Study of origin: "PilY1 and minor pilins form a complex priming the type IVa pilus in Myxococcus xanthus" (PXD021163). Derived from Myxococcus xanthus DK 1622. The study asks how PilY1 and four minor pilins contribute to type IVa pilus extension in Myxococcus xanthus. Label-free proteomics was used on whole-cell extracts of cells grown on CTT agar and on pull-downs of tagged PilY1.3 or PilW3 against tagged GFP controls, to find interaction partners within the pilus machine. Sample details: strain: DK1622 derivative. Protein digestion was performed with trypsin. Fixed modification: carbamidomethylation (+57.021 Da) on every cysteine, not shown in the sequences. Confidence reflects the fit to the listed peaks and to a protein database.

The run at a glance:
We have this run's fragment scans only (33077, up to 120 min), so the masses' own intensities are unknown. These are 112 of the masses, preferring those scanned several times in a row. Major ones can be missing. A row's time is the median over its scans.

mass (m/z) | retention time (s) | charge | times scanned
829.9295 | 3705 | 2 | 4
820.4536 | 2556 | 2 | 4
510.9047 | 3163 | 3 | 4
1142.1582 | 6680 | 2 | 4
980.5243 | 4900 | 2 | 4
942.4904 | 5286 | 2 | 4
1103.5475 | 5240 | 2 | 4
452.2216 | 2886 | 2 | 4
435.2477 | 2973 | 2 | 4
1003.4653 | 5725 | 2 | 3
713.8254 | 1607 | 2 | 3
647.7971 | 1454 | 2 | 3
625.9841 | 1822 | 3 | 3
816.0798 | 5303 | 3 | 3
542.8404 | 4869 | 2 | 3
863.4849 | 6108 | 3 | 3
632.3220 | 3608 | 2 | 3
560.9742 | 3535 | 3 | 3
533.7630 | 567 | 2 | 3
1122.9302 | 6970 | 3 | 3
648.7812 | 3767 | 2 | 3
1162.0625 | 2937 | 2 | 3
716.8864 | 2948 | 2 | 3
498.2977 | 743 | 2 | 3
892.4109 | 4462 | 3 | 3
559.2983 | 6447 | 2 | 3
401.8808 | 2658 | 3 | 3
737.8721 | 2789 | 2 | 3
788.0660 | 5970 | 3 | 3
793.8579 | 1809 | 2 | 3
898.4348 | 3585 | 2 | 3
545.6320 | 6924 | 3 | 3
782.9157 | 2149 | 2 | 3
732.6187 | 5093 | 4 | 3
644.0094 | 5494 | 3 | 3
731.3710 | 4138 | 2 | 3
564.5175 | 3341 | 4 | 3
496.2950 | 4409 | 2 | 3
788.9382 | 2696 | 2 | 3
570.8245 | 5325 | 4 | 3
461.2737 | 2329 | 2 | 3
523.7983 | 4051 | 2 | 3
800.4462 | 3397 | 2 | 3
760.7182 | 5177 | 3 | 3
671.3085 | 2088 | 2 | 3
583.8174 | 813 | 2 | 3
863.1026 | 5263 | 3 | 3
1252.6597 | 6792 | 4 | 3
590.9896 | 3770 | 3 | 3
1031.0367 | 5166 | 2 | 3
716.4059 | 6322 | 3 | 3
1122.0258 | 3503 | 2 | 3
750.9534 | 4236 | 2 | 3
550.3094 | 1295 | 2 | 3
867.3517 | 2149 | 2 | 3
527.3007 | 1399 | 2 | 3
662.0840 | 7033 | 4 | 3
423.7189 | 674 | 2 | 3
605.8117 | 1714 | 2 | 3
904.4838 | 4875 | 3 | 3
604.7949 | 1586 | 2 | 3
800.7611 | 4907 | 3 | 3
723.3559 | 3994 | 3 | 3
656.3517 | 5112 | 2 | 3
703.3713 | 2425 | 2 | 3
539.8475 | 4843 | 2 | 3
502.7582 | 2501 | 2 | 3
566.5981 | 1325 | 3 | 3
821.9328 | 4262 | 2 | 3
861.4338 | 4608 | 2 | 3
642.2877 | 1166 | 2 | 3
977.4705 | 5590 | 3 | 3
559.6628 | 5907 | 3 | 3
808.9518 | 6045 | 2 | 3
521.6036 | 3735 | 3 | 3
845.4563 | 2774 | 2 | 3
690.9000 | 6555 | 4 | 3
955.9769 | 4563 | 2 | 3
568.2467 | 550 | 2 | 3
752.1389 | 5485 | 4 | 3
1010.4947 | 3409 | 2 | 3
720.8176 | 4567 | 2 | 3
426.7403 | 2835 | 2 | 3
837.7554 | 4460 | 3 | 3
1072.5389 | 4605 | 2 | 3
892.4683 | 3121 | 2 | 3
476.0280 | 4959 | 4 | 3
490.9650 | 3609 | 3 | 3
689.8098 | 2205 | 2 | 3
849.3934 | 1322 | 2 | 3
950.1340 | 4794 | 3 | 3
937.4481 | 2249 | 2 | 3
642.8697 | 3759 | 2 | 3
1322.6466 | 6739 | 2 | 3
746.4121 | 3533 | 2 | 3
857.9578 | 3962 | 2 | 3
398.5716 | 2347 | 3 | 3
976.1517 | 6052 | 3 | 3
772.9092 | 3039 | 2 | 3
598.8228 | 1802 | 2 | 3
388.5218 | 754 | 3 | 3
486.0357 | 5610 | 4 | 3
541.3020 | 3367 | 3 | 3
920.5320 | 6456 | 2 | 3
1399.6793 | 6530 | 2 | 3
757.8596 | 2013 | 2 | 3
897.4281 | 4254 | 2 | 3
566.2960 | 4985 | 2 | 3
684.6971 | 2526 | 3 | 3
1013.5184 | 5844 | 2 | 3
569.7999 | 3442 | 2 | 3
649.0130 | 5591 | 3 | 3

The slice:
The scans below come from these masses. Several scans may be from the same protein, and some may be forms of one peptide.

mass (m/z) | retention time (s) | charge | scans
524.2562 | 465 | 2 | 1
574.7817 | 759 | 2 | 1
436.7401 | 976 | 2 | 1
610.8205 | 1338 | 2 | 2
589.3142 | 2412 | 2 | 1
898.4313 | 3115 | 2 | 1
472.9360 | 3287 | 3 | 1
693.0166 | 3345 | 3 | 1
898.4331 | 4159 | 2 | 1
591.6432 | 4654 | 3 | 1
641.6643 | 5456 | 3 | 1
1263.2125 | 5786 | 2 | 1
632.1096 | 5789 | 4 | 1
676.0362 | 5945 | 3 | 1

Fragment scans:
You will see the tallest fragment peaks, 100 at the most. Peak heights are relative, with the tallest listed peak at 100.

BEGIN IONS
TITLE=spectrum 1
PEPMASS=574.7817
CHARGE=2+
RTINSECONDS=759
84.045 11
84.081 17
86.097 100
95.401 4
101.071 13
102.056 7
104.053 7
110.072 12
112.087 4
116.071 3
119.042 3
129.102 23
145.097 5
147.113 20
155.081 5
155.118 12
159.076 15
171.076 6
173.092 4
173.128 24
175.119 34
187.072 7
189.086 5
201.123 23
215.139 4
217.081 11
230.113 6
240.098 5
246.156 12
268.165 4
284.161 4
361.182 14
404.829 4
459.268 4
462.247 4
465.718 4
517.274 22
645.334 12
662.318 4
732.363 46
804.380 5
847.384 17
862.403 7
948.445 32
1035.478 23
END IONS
Marked peaks:
y1	175.119
y3	361.182
y5	517.274
y6	645.334
y7	732.363
y8	847.384
y9	948.445
y10	1035.478
b2	201.123
y9-H2O 2+	465.718
b3-H2O	284.161
a2	173.128
internal-GE-CO	159.076
internal-ST-H2O	171.076
internal-GE	187.072
internal-ST	189.086
internal-TD	217.081
Imm-E-H2O	84.045
Imm-L/I	86.097
Imm-Q	101.071
Imm-E	102.056
Imm-R-NH3	112.087
Sequence: LSTDSQGVGER (99%)
From: Methyl-accepting chemotaxis protein (MXAN_6962, Q1CWZ6)

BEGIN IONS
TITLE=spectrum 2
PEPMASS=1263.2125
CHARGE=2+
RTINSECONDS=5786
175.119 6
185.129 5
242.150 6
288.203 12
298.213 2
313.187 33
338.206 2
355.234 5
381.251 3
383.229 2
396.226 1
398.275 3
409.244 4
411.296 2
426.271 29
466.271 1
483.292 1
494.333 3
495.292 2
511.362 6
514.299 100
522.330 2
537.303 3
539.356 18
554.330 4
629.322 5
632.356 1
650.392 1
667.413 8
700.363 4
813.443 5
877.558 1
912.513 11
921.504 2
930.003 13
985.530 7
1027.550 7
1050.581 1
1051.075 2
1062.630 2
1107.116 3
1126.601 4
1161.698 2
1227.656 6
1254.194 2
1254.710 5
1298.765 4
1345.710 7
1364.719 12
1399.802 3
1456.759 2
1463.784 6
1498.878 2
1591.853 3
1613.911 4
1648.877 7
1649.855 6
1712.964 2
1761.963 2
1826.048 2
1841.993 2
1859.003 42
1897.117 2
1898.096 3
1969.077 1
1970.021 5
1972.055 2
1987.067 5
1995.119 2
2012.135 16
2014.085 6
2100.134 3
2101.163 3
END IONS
Marked peaks:
y1	175.119
y2	288.203
y4	514.299
y5	629.322
y6	700.363
y7	813.443
y8	912.513
y9	1027.550
y10	1126.601
y11	1227.656
y12	1364.719
y13	1463.784
y14	1591.853
y15	1648.877
y16	1761.963
y17	1859.003
y17 2+	930.003
y18	1987.067
y19	2100.134
y19 2+	1050.581
y20 2+	1107.116
b2	185.129
b3	313.187
b4	426.271
b5	539.356
b6	667.413
b8	877.558
b10	1062.630
b11	1161.698
b12	1298.765
b13	1399.802
b14	1498.878
b15	1613.911
b16	1712.964
b17	1826.048
b18	1897.117
b19	2012.135
y17-NH3	1841.993
y17-NH3 2+	921.504
y18-H2O	1969.077
y18-NH3	1970.021
y18-NH3 2+	985.530
b4-NH3	409.244
b5-NH3	522.330
b6-NH3	650.392
b19-NH3	1995.119
a4	398.275
a5	511.362
precursor-H2O 2+	1254.194
precursor-NH3 2+	1254.710
internal-LQ	242.150
internal-LQL	355.234
internal-QPLG	396.226
internal-QLLQ	483.292
internal-PLGQV	495.292
internal-PLGQVH	632.356
y19 2+ isotope	1051.075
Sequence: ALQLLQPLGQVHTVDVLADPEIR (99%)
From: Glutaredoxin (MXAN_2024, Q1DAS0)

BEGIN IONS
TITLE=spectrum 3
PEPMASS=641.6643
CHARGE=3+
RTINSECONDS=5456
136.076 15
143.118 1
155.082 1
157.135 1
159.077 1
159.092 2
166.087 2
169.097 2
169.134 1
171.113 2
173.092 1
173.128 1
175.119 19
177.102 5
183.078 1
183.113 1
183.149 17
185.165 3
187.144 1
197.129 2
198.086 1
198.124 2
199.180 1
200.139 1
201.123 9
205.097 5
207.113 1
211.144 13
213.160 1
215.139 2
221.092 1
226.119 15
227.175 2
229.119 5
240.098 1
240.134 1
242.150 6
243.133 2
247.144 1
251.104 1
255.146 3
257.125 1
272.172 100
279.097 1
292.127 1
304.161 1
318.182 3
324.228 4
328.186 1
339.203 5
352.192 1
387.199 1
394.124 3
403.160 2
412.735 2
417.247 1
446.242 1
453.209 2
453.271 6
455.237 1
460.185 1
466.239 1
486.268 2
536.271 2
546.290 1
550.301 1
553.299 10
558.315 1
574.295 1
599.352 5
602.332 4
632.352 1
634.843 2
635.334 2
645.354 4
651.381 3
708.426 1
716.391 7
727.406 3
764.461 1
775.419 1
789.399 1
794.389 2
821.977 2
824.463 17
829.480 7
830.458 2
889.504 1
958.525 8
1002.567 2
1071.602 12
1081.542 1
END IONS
Marked peaks:
y1	175.119
y2	272.172
y3	387.199
y4	486.268
y5	599.352
y6	727.406
y7	824.463
y7 2+	412.735
b2	205.097
b3	318.182
b4	446.242
b5	574.295
b7	794.389
y2-NH3	255.146
a2	177.102
internal-AS	159.077
internal-LV-CO	185.165
internal-PQ-CO	198.124
internal-LV	213.160
internal-YG	221.092
internal-PQ	226.119
internal-LQ	242.150
internal-QQ	257.125
internal-QY	292.127
internal-LVD	328.186
internal-PQL	339.203
internal-PQLVD	553.299
Imm-Y	136.076
Sequence: GFLQQYGASFPQLVDPR (99%)
From: Thiol:disulfide interchange protein DsbE (dsbE, Q1D7C2)

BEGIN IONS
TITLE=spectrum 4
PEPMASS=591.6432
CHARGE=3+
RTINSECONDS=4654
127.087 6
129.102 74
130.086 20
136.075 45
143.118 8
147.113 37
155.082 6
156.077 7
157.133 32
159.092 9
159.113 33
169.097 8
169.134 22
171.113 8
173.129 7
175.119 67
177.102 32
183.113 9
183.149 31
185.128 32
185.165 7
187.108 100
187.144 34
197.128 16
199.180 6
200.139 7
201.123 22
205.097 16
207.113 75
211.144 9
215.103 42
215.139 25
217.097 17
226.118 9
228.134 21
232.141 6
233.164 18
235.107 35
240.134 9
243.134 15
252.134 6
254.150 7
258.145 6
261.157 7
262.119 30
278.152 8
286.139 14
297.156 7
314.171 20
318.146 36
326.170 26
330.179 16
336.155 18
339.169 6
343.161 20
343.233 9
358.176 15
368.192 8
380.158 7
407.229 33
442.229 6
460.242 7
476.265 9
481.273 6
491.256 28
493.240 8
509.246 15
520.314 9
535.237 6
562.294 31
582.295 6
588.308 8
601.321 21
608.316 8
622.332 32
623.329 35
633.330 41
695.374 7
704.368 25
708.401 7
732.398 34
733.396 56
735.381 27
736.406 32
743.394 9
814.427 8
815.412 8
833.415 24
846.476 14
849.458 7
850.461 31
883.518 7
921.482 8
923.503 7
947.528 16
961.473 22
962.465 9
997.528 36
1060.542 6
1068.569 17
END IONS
Marked peaks:
y1	175.119
y4	491.256
y5	562.294
y6	633.330
y7	704.368
y8	833.415
y9	961.473
y10	1060.542
b2	215.103
b3	286.139
b4	343.161
b5	442.229
y15-H2O 2+	735.381
b8-H2O	695.374
a2	187.108
a3	258.145
internal-VAG	228.134
Sequence: DVAGVGTLVQEAAASTQR (99%)
From: Methyl-accepting chemotaxis protein (MXAN_6962, Q1CWZ6)

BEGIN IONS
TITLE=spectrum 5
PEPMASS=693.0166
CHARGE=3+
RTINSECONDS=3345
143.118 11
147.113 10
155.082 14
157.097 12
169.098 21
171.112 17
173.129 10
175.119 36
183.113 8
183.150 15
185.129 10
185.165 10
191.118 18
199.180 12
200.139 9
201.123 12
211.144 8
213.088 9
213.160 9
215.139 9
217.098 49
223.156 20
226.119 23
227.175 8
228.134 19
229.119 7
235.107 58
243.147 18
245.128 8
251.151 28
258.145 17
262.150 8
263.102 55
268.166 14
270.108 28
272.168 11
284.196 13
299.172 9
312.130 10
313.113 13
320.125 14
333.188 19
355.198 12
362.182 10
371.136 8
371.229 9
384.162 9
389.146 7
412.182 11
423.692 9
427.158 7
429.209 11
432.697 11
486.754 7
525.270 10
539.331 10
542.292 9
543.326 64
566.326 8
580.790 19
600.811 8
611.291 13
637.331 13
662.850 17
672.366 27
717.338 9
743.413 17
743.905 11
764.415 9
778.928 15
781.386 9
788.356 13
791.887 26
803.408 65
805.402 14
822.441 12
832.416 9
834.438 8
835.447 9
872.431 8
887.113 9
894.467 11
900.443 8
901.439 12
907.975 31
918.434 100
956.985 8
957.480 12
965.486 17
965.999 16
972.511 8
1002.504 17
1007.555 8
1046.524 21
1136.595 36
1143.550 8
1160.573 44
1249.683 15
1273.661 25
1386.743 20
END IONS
Marked peaks:
y1	175.119
y3	333.188
y5	543.326
y5 2+	272.168
y6	672.366
y7	803.408
y8	918.434
y9	1046.524
y10	1160.573
y10 2+	580.790
y11	1273.661
y11 2+	637.331
y12	1386.743
y13 2+	743.413
y14 2+	778.928
y15 2+	822.441
y17 2+	907.975
y18 2+	965.486
b2	263.102
b3	320.125
b17 2+	901.439
y10-NH3	1143.550
y18-NH3 2+	956.985
b9-NH3	900.443
a2	235.107
internal-AV-CO	143.118
internal-AV	171.112
internal-PI-CO	183.150
internal-VL-CO	185.165
internal-LI-CO	199.180
internal-IN-CO	200.139
internal-PI	211.144
internal-VL	213.160
internal-LI	227.175
internal-IN	228.134
internal-NK	243.147
internal-SAV	258.145
internal-PIG	268.166
internal-AVL	284.196
internal-SAVL	371.229
y18-NH3 2+ isotope	957.480
Sequence: FDGNSAVLINKDMEPIGTR (99%)
From: Large ribosomal subunit protein uL14 (rplN, Q1D765)
Probable co-eluting peptide: HLEIIYEINSR (2+), giving b2 251.151, y2 262.150, y6 781.386, y7 894.467, y8 1007.555, y9 1136.595, y10 1249.683

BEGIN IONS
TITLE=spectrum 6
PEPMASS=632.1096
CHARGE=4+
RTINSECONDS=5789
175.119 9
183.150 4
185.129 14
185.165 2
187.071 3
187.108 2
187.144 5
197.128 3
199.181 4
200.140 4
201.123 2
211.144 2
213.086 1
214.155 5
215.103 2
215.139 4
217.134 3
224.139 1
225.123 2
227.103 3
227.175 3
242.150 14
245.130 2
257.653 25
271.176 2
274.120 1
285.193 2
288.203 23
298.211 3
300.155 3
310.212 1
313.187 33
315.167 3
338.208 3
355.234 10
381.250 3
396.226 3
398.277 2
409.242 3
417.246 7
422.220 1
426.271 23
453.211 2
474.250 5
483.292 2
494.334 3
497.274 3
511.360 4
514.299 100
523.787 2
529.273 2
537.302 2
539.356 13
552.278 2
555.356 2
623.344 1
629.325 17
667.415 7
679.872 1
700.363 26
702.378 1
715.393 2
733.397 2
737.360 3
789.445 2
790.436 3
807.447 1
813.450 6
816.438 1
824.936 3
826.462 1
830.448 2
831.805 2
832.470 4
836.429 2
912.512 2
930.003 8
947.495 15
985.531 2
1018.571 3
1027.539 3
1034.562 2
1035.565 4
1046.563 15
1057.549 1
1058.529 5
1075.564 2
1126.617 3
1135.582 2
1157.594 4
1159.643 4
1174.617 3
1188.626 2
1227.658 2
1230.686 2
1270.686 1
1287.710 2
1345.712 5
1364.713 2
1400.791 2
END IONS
Same neutral mass as scan 2, at another charge and at about the same time. The peaks in common include scan 2's y6, y7, y8, y9, y10, y11, y12 and y17 2+.
Marked peaks:
y1	175.119
y2	288.203
y3	417.246
y4	514.299
y4 2+	257.653
y5	629.325
y5 2+	315.167
y6	700.363
y7	813.450
y8	912.512
y9	1027.539
y10	1126.617
y11	1227.658
y12	1364.713
y15 2+	824.936
y17 2+	930.003
b2	185.129
b3	313.187
b4	426.271
b5	539.356
b6	667.415
b15 2+	807.447
y2-NH3	271.176
y4-NH3	497.274
b4-NH3	409.242
a3	285.193
a4	398.277
a5	511.360
internal-PL-CO	183.150
internal-AD	187.071
internal-VD-CO	187.108
internal-LL-CO	199.181
internal-TV	201.123
internal-PL	211.144
internal-DP	213.086
internal-LQ-CO	214.155
internal-VD	215.103
internal-PE	227.103
internal-LL	227.175
internal-LQ	242.150
internal-LAD	300.155
internal-LQL	355.234
internal-QPLG	396.226
internal-HTVD	453.211
internal-QLLQ	483.292
Sequence: ALQLLQPLGQVHTVDVLADPEIR (99%)
From: Glutaredoxin (MXAN_2024, Q1DAS0)

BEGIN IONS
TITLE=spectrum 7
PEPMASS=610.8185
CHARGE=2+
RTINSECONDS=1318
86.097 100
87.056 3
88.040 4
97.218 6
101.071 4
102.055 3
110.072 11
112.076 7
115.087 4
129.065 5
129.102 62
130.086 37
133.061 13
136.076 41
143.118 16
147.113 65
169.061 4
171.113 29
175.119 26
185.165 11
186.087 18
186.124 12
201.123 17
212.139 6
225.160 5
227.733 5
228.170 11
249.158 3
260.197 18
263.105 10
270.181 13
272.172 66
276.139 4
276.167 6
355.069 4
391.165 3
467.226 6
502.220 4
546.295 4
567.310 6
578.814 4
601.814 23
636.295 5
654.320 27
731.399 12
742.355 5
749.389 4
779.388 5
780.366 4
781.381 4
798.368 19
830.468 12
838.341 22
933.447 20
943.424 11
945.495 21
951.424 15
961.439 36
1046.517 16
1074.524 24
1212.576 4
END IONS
Marked peaks:
y1	147.113
y2	260.197
y5	567.310
y7	779.388
y10 2+	546.295
b6	654.320
b8	798.368
b9	961.439
b10	1074.524
y1-H2O	129.102
y1-NH3	130.086
b8-H2O	780.366
b9-H2O	943.424
a1	102.055
a2	201.123
a9	933.447
precursor-H2O 2+	601.814
Imm-L/I	86.097
Imm-D	88.040
Imm-Y	136.076
Sequence: EVGRPDGSYIK (99%)
From: Large ribosomal subunit protein uL14 (rplN, Q1D765)

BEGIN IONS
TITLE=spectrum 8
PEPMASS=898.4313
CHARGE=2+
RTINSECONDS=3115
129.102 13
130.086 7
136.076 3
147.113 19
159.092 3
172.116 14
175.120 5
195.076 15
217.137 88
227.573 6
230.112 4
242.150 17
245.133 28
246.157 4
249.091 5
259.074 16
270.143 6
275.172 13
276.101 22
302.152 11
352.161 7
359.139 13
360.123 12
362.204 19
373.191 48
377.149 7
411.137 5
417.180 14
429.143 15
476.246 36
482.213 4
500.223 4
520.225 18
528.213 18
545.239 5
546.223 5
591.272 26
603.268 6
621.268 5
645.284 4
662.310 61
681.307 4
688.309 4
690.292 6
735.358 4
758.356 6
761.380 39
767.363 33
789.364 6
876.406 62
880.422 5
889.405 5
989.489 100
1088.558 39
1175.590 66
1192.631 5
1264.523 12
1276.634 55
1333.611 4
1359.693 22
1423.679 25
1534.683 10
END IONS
Marked peaks:
y1	147.113
y3	275.172
y4	362.204
y5	476.246
y6	591.272
y7	662.310
y8	761.380
y9	876.406
y10	989.489
y11	1088.558
y12	1175.590
y13	1276.634
y14	1423.679
b2	245.133
b3	373.191
b4	520.225
b5	621.268
y1-H2O	129.102
y1-NH3	130.086
y7-NH3	645.284
y15-H2O 2+	767.363
b5-H2O	603.268
b6-H2O	690.292
b7-H2O	789.364
a2	217.137
internal-IQ	242.150
internal-M[Oxidation]T	249.091
internal-QM[Oxidation]	276.101
internal-QM[Oxidation]T-H2O	359.139
internal-QM[Oxidation]T	377.149
Sequence: MIQM[Oxidation]TSVLDVADNSGAK (99%)
From: Large ribosomal subunit protein uL14 (rplN, Q1D765)

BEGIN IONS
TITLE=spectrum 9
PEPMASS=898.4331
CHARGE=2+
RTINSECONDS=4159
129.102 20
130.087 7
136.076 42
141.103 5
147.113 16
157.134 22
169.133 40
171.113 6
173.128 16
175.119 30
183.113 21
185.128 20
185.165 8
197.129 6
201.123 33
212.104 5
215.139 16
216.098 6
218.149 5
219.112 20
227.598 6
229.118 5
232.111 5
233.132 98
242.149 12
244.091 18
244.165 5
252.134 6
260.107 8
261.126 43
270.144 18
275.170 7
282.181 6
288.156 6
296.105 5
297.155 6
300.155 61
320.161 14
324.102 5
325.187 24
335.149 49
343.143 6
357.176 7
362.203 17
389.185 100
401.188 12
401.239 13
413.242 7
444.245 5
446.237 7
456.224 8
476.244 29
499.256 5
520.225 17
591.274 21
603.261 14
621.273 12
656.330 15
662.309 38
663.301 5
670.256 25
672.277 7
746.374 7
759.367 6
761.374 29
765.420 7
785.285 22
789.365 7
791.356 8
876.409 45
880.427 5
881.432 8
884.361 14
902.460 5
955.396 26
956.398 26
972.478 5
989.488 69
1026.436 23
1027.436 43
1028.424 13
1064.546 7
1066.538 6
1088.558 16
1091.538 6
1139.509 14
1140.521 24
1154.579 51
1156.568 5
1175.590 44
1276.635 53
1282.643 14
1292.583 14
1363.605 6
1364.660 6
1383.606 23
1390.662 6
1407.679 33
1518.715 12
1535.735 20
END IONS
Same precursor as scan 8, but 17 min later. A modification may sit on another residue here, which would move the fragments between the two sites. The peaks in common include that scan's y6, y7, y8, y9, y10, y11, y12 and y13.
Marked peaks:
y1	147.113
y2	218.149
y3	275.170
y4	362.203
y5	476.244
y6	591.274
y7	662.309
y8	761.374
y9	876.409
y10	989.488
y11	1088.558
y12	1175.590
y13	1276.635
y14	1407.679
y15	1535.735
b2	261.126
b3	389.185
b4	520.225
b5	621.273
y1-H2O	129.102
y1-NH3	130.087
y2-NH3	201.123
y14-NH3	1390.662
y15-NH3	1518.715
y15-H2O 2+	759.367
b2-CH4SO	197.129
b3-CH4SO	325.187
b4-CH4SO	456.224
b5-H2O	603.261
b7-H2O	789.365
a2	233.132
internal-VA	171.113
internal-SGA	216.098
internal-LD	229.118
internal-QM-CO	232.111
internal-IQ	242.149
internal-QM	260.107
internal-TSV-H2O	270.144
internal-TSV	288.156
internal-TSVL	401.239
Sequence: M[Oxidation]IQMTSVLDVADNSGAK (99%)
From: Large ribosomal subunit protein uL14 (rplN, Q1D765)

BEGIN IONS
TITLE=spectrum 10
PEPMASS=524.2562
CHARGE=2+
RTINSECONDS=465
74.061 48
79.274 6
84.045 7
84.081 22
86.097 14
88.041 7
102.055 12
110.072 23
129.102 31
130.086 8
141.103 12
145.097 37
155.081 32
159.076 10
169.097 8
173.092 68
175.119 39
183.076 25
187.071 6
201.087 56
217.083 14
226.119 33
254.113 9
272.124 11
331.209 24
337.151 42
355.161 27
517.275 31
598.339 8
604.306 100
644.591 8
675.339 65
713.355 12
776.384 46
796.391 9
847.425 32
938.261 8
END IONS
Marked peaks:
y1	175.119
y3	331.209
y5	517.275
y6	604.306
y7	675.339
y8	776.384
y9	847.425
b2	201.087
b3	272.124
b2-H2O	183.076
b3-H2O	254.113
b4-H2O	355.161
a1	102.055
a2	173.092
internal-AS	159.076
internal-GE	187.071
Imm-T	74.061
Imm-E-H2O	84.045
Sequence: EAATASGEGVR (99%)
From: Methyl-accepting chemotaxis protein (MXAN_6962, Q1CWZ6)

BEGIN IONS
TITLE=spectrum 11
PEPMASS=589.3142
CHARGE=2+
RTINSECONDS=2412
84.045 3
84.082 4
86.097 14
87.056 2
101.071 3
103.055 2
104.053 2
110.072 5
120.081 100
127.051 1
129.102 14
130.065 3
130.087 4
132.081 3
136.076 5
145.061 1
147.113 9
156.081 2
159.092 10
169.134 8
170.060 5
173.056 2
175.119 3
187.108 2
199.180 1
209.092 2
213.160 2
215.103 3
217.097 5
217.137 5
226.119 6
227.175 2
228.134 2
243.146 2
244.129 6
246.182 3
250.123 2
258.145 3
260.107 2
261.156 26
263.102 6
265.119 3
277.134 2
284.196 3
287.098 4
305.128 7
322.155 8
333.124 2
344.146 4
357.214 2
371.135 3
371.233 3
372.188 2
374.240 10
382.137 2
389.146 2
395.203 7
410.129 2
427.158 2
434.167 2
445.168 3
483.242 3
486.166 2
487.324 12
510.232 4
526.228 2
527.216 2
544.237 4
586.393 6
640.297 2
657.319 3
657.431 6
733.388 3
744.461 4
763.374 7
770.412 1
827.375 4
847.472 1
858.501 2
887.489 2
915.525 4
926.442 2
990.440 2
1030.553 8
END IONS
Compared with scan 5, this peptide measures about 899.41 Da lighter. Recurring here: scan 5's b2. Moved by the same mass: that scan's y9 to 147.113 (y1 here), y10 to 261.156 (y2 here), y11 to 374.240 (y3 here), y12 to 487.324 (y4 here).
Marked peaks:
y1	147.113
y2	261.156
y3	374.240
y4	487.324
y5	586.393
y6	657.431
y7	744.461
y8	858.501
y9	915.525
y10	1030.553
b2	263.102
b4	434.167
y1-H2O	129.102
y1-NH3	130.087
y2-H2O	243.146
y2-NH3	244.129
y3-NH3	357.214
internal-DG-CO	145.061
internal-DG	173.056
internal-LI-CO	199.180
internal-VL	213.160
internal-LI	227.175
internal-IN	228.134
internal-SAV	258.145
internal-AVL	284.196
internal-DGN	287.098
internal-NSAV	372.188
Imm-K-NH3	84.082
Imm-L/I	86.097
Imm-N	87.056
Imm-F	120.081
Sequence: FDGNSAVLINK (99%)
From: Large ribosomal subunit protein uL14 (rplN, Q1D765)

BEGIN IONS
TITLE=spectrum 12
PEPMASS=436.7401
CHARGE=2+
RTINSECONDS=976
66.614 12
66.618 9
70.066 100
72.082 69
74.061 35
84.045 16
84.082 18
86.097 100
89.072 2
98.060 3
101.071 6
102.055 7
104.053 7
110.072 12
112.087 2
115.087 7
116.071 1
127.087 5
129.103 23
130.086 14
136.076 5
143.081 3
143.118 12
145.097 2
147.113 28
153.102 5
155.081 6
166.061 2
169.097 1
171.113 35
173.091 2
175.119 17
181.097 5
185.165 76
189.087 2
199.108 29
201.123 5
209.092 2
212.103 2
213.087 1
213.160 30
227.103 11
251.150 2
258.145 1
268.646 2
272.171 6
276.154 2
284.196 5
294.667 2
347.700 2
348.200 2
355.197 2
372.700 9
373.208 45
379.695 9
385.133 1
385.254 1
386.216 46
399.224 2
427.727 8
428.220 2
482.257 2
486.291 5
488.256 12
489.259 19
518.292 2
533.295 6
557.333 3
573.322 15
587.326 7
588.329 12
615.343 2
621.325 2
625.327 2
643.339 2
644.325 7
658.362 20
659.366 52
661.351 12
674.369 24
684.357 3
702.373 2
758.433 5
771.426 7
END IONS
Marked peaks:
y1	147.113
y2	276.154
y3	373.208
y4	486.291
y5	573.322
y6	674.369
y7	771.426
y7 2+	386.216
b2	199.108
y1-H2O	129.103
y1-NH3	130.086
y2-H2O	258.145
y3-H2O	355.197
b2-H2O	181.097
b5-H2O	482.257
a1	74.061
a2	171.113
precursor-NH3 2+	428.220
internal-TS	189.087
internal-SL	201.123
internal-PE-H2O	209.092
internal-PE	227.103
internal-PTSL	399.224
Imm-P	70.066
Imm-E-H2O	84.045
Imm-K-NH3	84.082
Imm-L/I	86.097
Imm-E	102.055
Sequence: TPTSLPEK (99%)
From: Sodium/bile acid symporter family protein (MXAN_3829, Q1D5R2)
Probable co-eluting peptide: LVAVGQQR (2+), giving y1 175.119, b2 213.160, b3 284.196, y4 488.256, y5 587.326, y6 658.362

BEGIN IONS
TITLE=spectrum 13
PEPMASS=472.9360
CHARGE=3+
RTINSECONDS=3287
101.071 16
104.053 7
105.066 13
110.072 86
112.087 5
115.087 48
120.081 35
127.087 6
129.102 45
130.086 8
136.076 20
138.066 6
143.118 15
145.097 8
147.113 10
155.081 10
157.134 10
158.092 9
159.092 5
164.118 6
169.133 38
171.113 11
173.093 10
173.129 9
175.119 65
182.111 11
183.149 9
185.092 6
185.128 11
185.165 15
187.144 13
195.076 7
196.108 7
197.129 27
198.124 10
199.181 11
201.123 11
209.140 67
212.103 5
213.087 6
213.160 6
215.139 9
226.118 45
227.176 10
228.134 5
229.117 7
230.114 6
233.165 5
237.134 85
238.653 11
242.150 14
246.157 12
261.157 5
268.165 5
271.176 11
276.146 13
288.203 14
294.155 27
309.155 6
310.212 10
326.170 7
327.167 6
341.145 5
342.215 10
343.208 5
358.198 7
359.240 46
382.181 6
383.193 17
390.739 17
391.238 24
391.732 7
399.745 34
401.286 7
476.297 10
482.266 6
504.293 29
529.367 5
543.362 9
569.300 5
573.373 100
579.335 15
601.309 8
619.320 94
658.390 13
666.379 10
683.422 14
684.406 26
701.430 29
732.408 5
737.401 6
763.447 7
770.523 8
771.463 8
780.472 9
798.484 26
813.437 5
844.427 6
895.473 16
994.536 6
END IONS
Marked peaks:
y1	175.119
y2	288.203
y3	359.240
y5	573.373
y6	701.430
y7	798.484
y7 2+	399.745
b2	237.134
b3	294.155
b4 2+	196.108
b5	504.293
b6	619.320
b8	844.427
y1-NH3	158.092
y2-NH3	271.176
y3-NH3	342.215
y6-H2O	683.422
y6-NH3	684.406
y7-H2O	780.472
y7-H2O 2+	390.739
b3-H2O	276.146
b6-H2O	601.309
a2	209.140
a5	476.297
internal-GP-CO	127.087
internal-GP	155.081
internal-LA-CO	157.134
internal-DP-CO	185.092
internal-LA	185.128
internal-TL-CO	187.144
internal-TL-H2O	197.129
internal-PQ-CO	198.124
internal-ID-CO	201.123
internal-QT-H2O	212.103
internal-DP	213.087
internal-TL	215.139
internal-PQ	226.118
internal-ID	229.117
internal-QT	230.114
internal-GPI	268.165
internal-PQT-H2O	309.155
internal-PID	326.170
internal-PQT	327.167
internal-DPQ	341.145
internal-GPID	383.193
Imm-Q	101.071
Imm-H	110.072
Imm-R-NH3	112.087
Sequence: HVGPIDPQTLALR (99%)
From: Thiol:disulfide interchange protein DsbE (dsbE, Q1D7C2)

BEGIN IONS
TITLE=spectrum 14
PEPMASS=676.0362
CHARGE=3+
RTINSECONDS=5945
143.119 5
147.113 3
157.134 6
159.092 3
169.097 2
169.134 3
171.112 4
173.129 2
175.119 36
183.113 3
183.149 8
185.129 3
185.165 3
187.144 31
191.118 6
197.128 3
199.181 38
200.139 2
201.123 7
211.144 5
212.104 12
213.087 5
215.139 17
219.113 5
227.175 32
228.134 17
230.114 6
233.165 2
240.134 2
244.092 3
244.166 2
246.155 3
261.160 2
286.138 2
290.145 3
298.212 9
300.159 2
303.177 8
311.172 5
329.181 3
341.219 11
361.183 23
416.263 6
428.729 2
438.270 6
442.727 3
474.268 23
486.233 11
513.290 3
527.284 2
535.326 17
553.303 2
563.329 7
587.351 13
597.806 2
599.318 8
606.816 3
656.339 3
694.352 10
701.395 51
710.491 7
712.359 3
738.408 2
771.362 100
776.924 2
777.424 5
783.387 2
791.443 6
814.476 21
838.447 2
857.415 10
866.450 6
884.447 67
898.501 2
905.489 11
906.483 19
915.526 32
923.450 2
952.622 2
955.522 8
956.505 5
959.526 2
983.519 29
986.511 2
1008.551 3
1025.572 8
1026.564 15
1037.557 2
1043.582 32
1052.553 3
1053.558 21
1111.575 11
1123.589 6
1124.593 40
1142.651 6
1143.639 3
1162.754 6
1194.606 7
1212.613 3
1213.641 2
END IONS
Marked peaks:
y1	175.119
y2	290.145
y3	361.183
y4	474.268
y5	587.351
y6	701.395
y7	814.476
y8	915.526
y9	1043.582
y10	1142.651
b4	486.233
b5	599.318
b5 2+	300.159
b6	656.339
b7	771.362
b8	884.447
b8 2+	442.727
b9	983.519
b10	1111.575
b11	1212.613
b11 2+	606.816
b14 2+	776.924
y8-NH3	898.501
y9-H2O	1025.572
y9-NH3	1026.564
y9-H2O 2+	513.290
b11-H2O	1194.606
b11-H2O 2+	597.806
a9	955.522
internal-IG-CO	143.119
internal-IA-CO	157.134
internal-IG	171.112
internal-IA	185.129
internal-TI-CO	187.144
internal-TI-H2O	197.128
internal-VQ-CO	200.139
internal-QT-H2O	212.104
internal-TI	215.139
internal-VQ	228.134
internal-QT	230.114
internal-IGD	286.138
internal-VQT-H2O	311.172
internal-VQT	329.181
internal-IVQ	341.219
Sequence: RAEEIGDIVQTINLIADR (50%); or RAEEIGDIVQTINLLADR (50%)
From: Methyl-accepting chemotaxis protein (MXAN_6962, Q1CWZ6)
Probable co-eluting peptide: LLAFNDLFIGAR (2+), giving b2 227.175, y2 246.155, b3 298.212, y3 303.177, y4 416.263, y5 563.329, y7 791.443, y8 905.489, y9 1052.553, y10 1123.589

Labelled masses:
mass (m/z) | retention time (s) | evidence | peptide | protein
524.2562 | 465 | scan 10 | EAATASGEGVR | Methyl-accepting chemotaxis protein (Q1CWZ6)
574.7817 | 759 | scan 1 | LSTDSQGVGER | Methyl-accepting chemotaxis protein (Q1CWZ6)
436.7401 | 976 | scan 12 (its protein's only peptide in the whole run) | TPTSLPEK | Sodium/bile acid symporter family protein (Q1D5R2) (rests on one peptide)
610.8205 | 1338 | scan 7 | EVGRPDGSYIK | rplN
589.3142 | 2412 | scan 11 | FDGNSAVLINK | rplN
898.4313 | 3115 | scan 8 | MIQM[Oxidation]TSVLDVADNSGAK | rplN
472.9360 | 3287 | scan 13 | HVGPIDPQTLALR | dsbE
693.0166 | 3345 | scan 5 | FDGNSAVLINKDMEPIGTR | rplN
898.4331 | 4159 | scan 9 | M[Oxidation]IQMTSVLDVADNSGAK | rplN
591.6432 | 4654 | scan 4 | DVAGVGTLVQEAAASTQR | Methyl-accepting chemotaxis protein (Q1CWZ6)
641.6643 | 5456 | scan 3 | GFLQQYGASFPQLVDPR | dsbE
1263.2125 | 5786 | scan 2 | ALQLLQPLGQVHTVDVLADPEIR | Glutaredoxin (Q1DAS0)
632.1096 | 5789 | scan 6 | ALQLLQPLGQVHTVDVLADPEIR | Glutaredoxin (Q1DAS0)
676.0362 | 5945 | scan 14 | RAEEIGDIVQTINLIADR (I or L uncertain) | Methyl-accepting chemotaxis protein (Q1CWZ6)

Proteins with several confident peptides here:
- Scans 1, 4, 10 and 14: 4 peptides of Methyl-accepting chemotaxis protein (MXAN_6962, Q1CWZ6). These scans cover residues 168-178, 360-377, 433-443 and 598-615 of its 821 residues.
- Scans 3 and 13: 2 peptides of Thiol:disulfide interchange protein DsbE (dsbE, Q1D7C2). These scans cover residues 111-127 and 155-167 of its 183 residues.
- Scans 5, 7, 8, 9 and 11: 4 peptides of Large ribosomal subunit protein uL14 (rplN, Q1D765). These scans cover residues 1-17 and 68-97 of its 122 residues.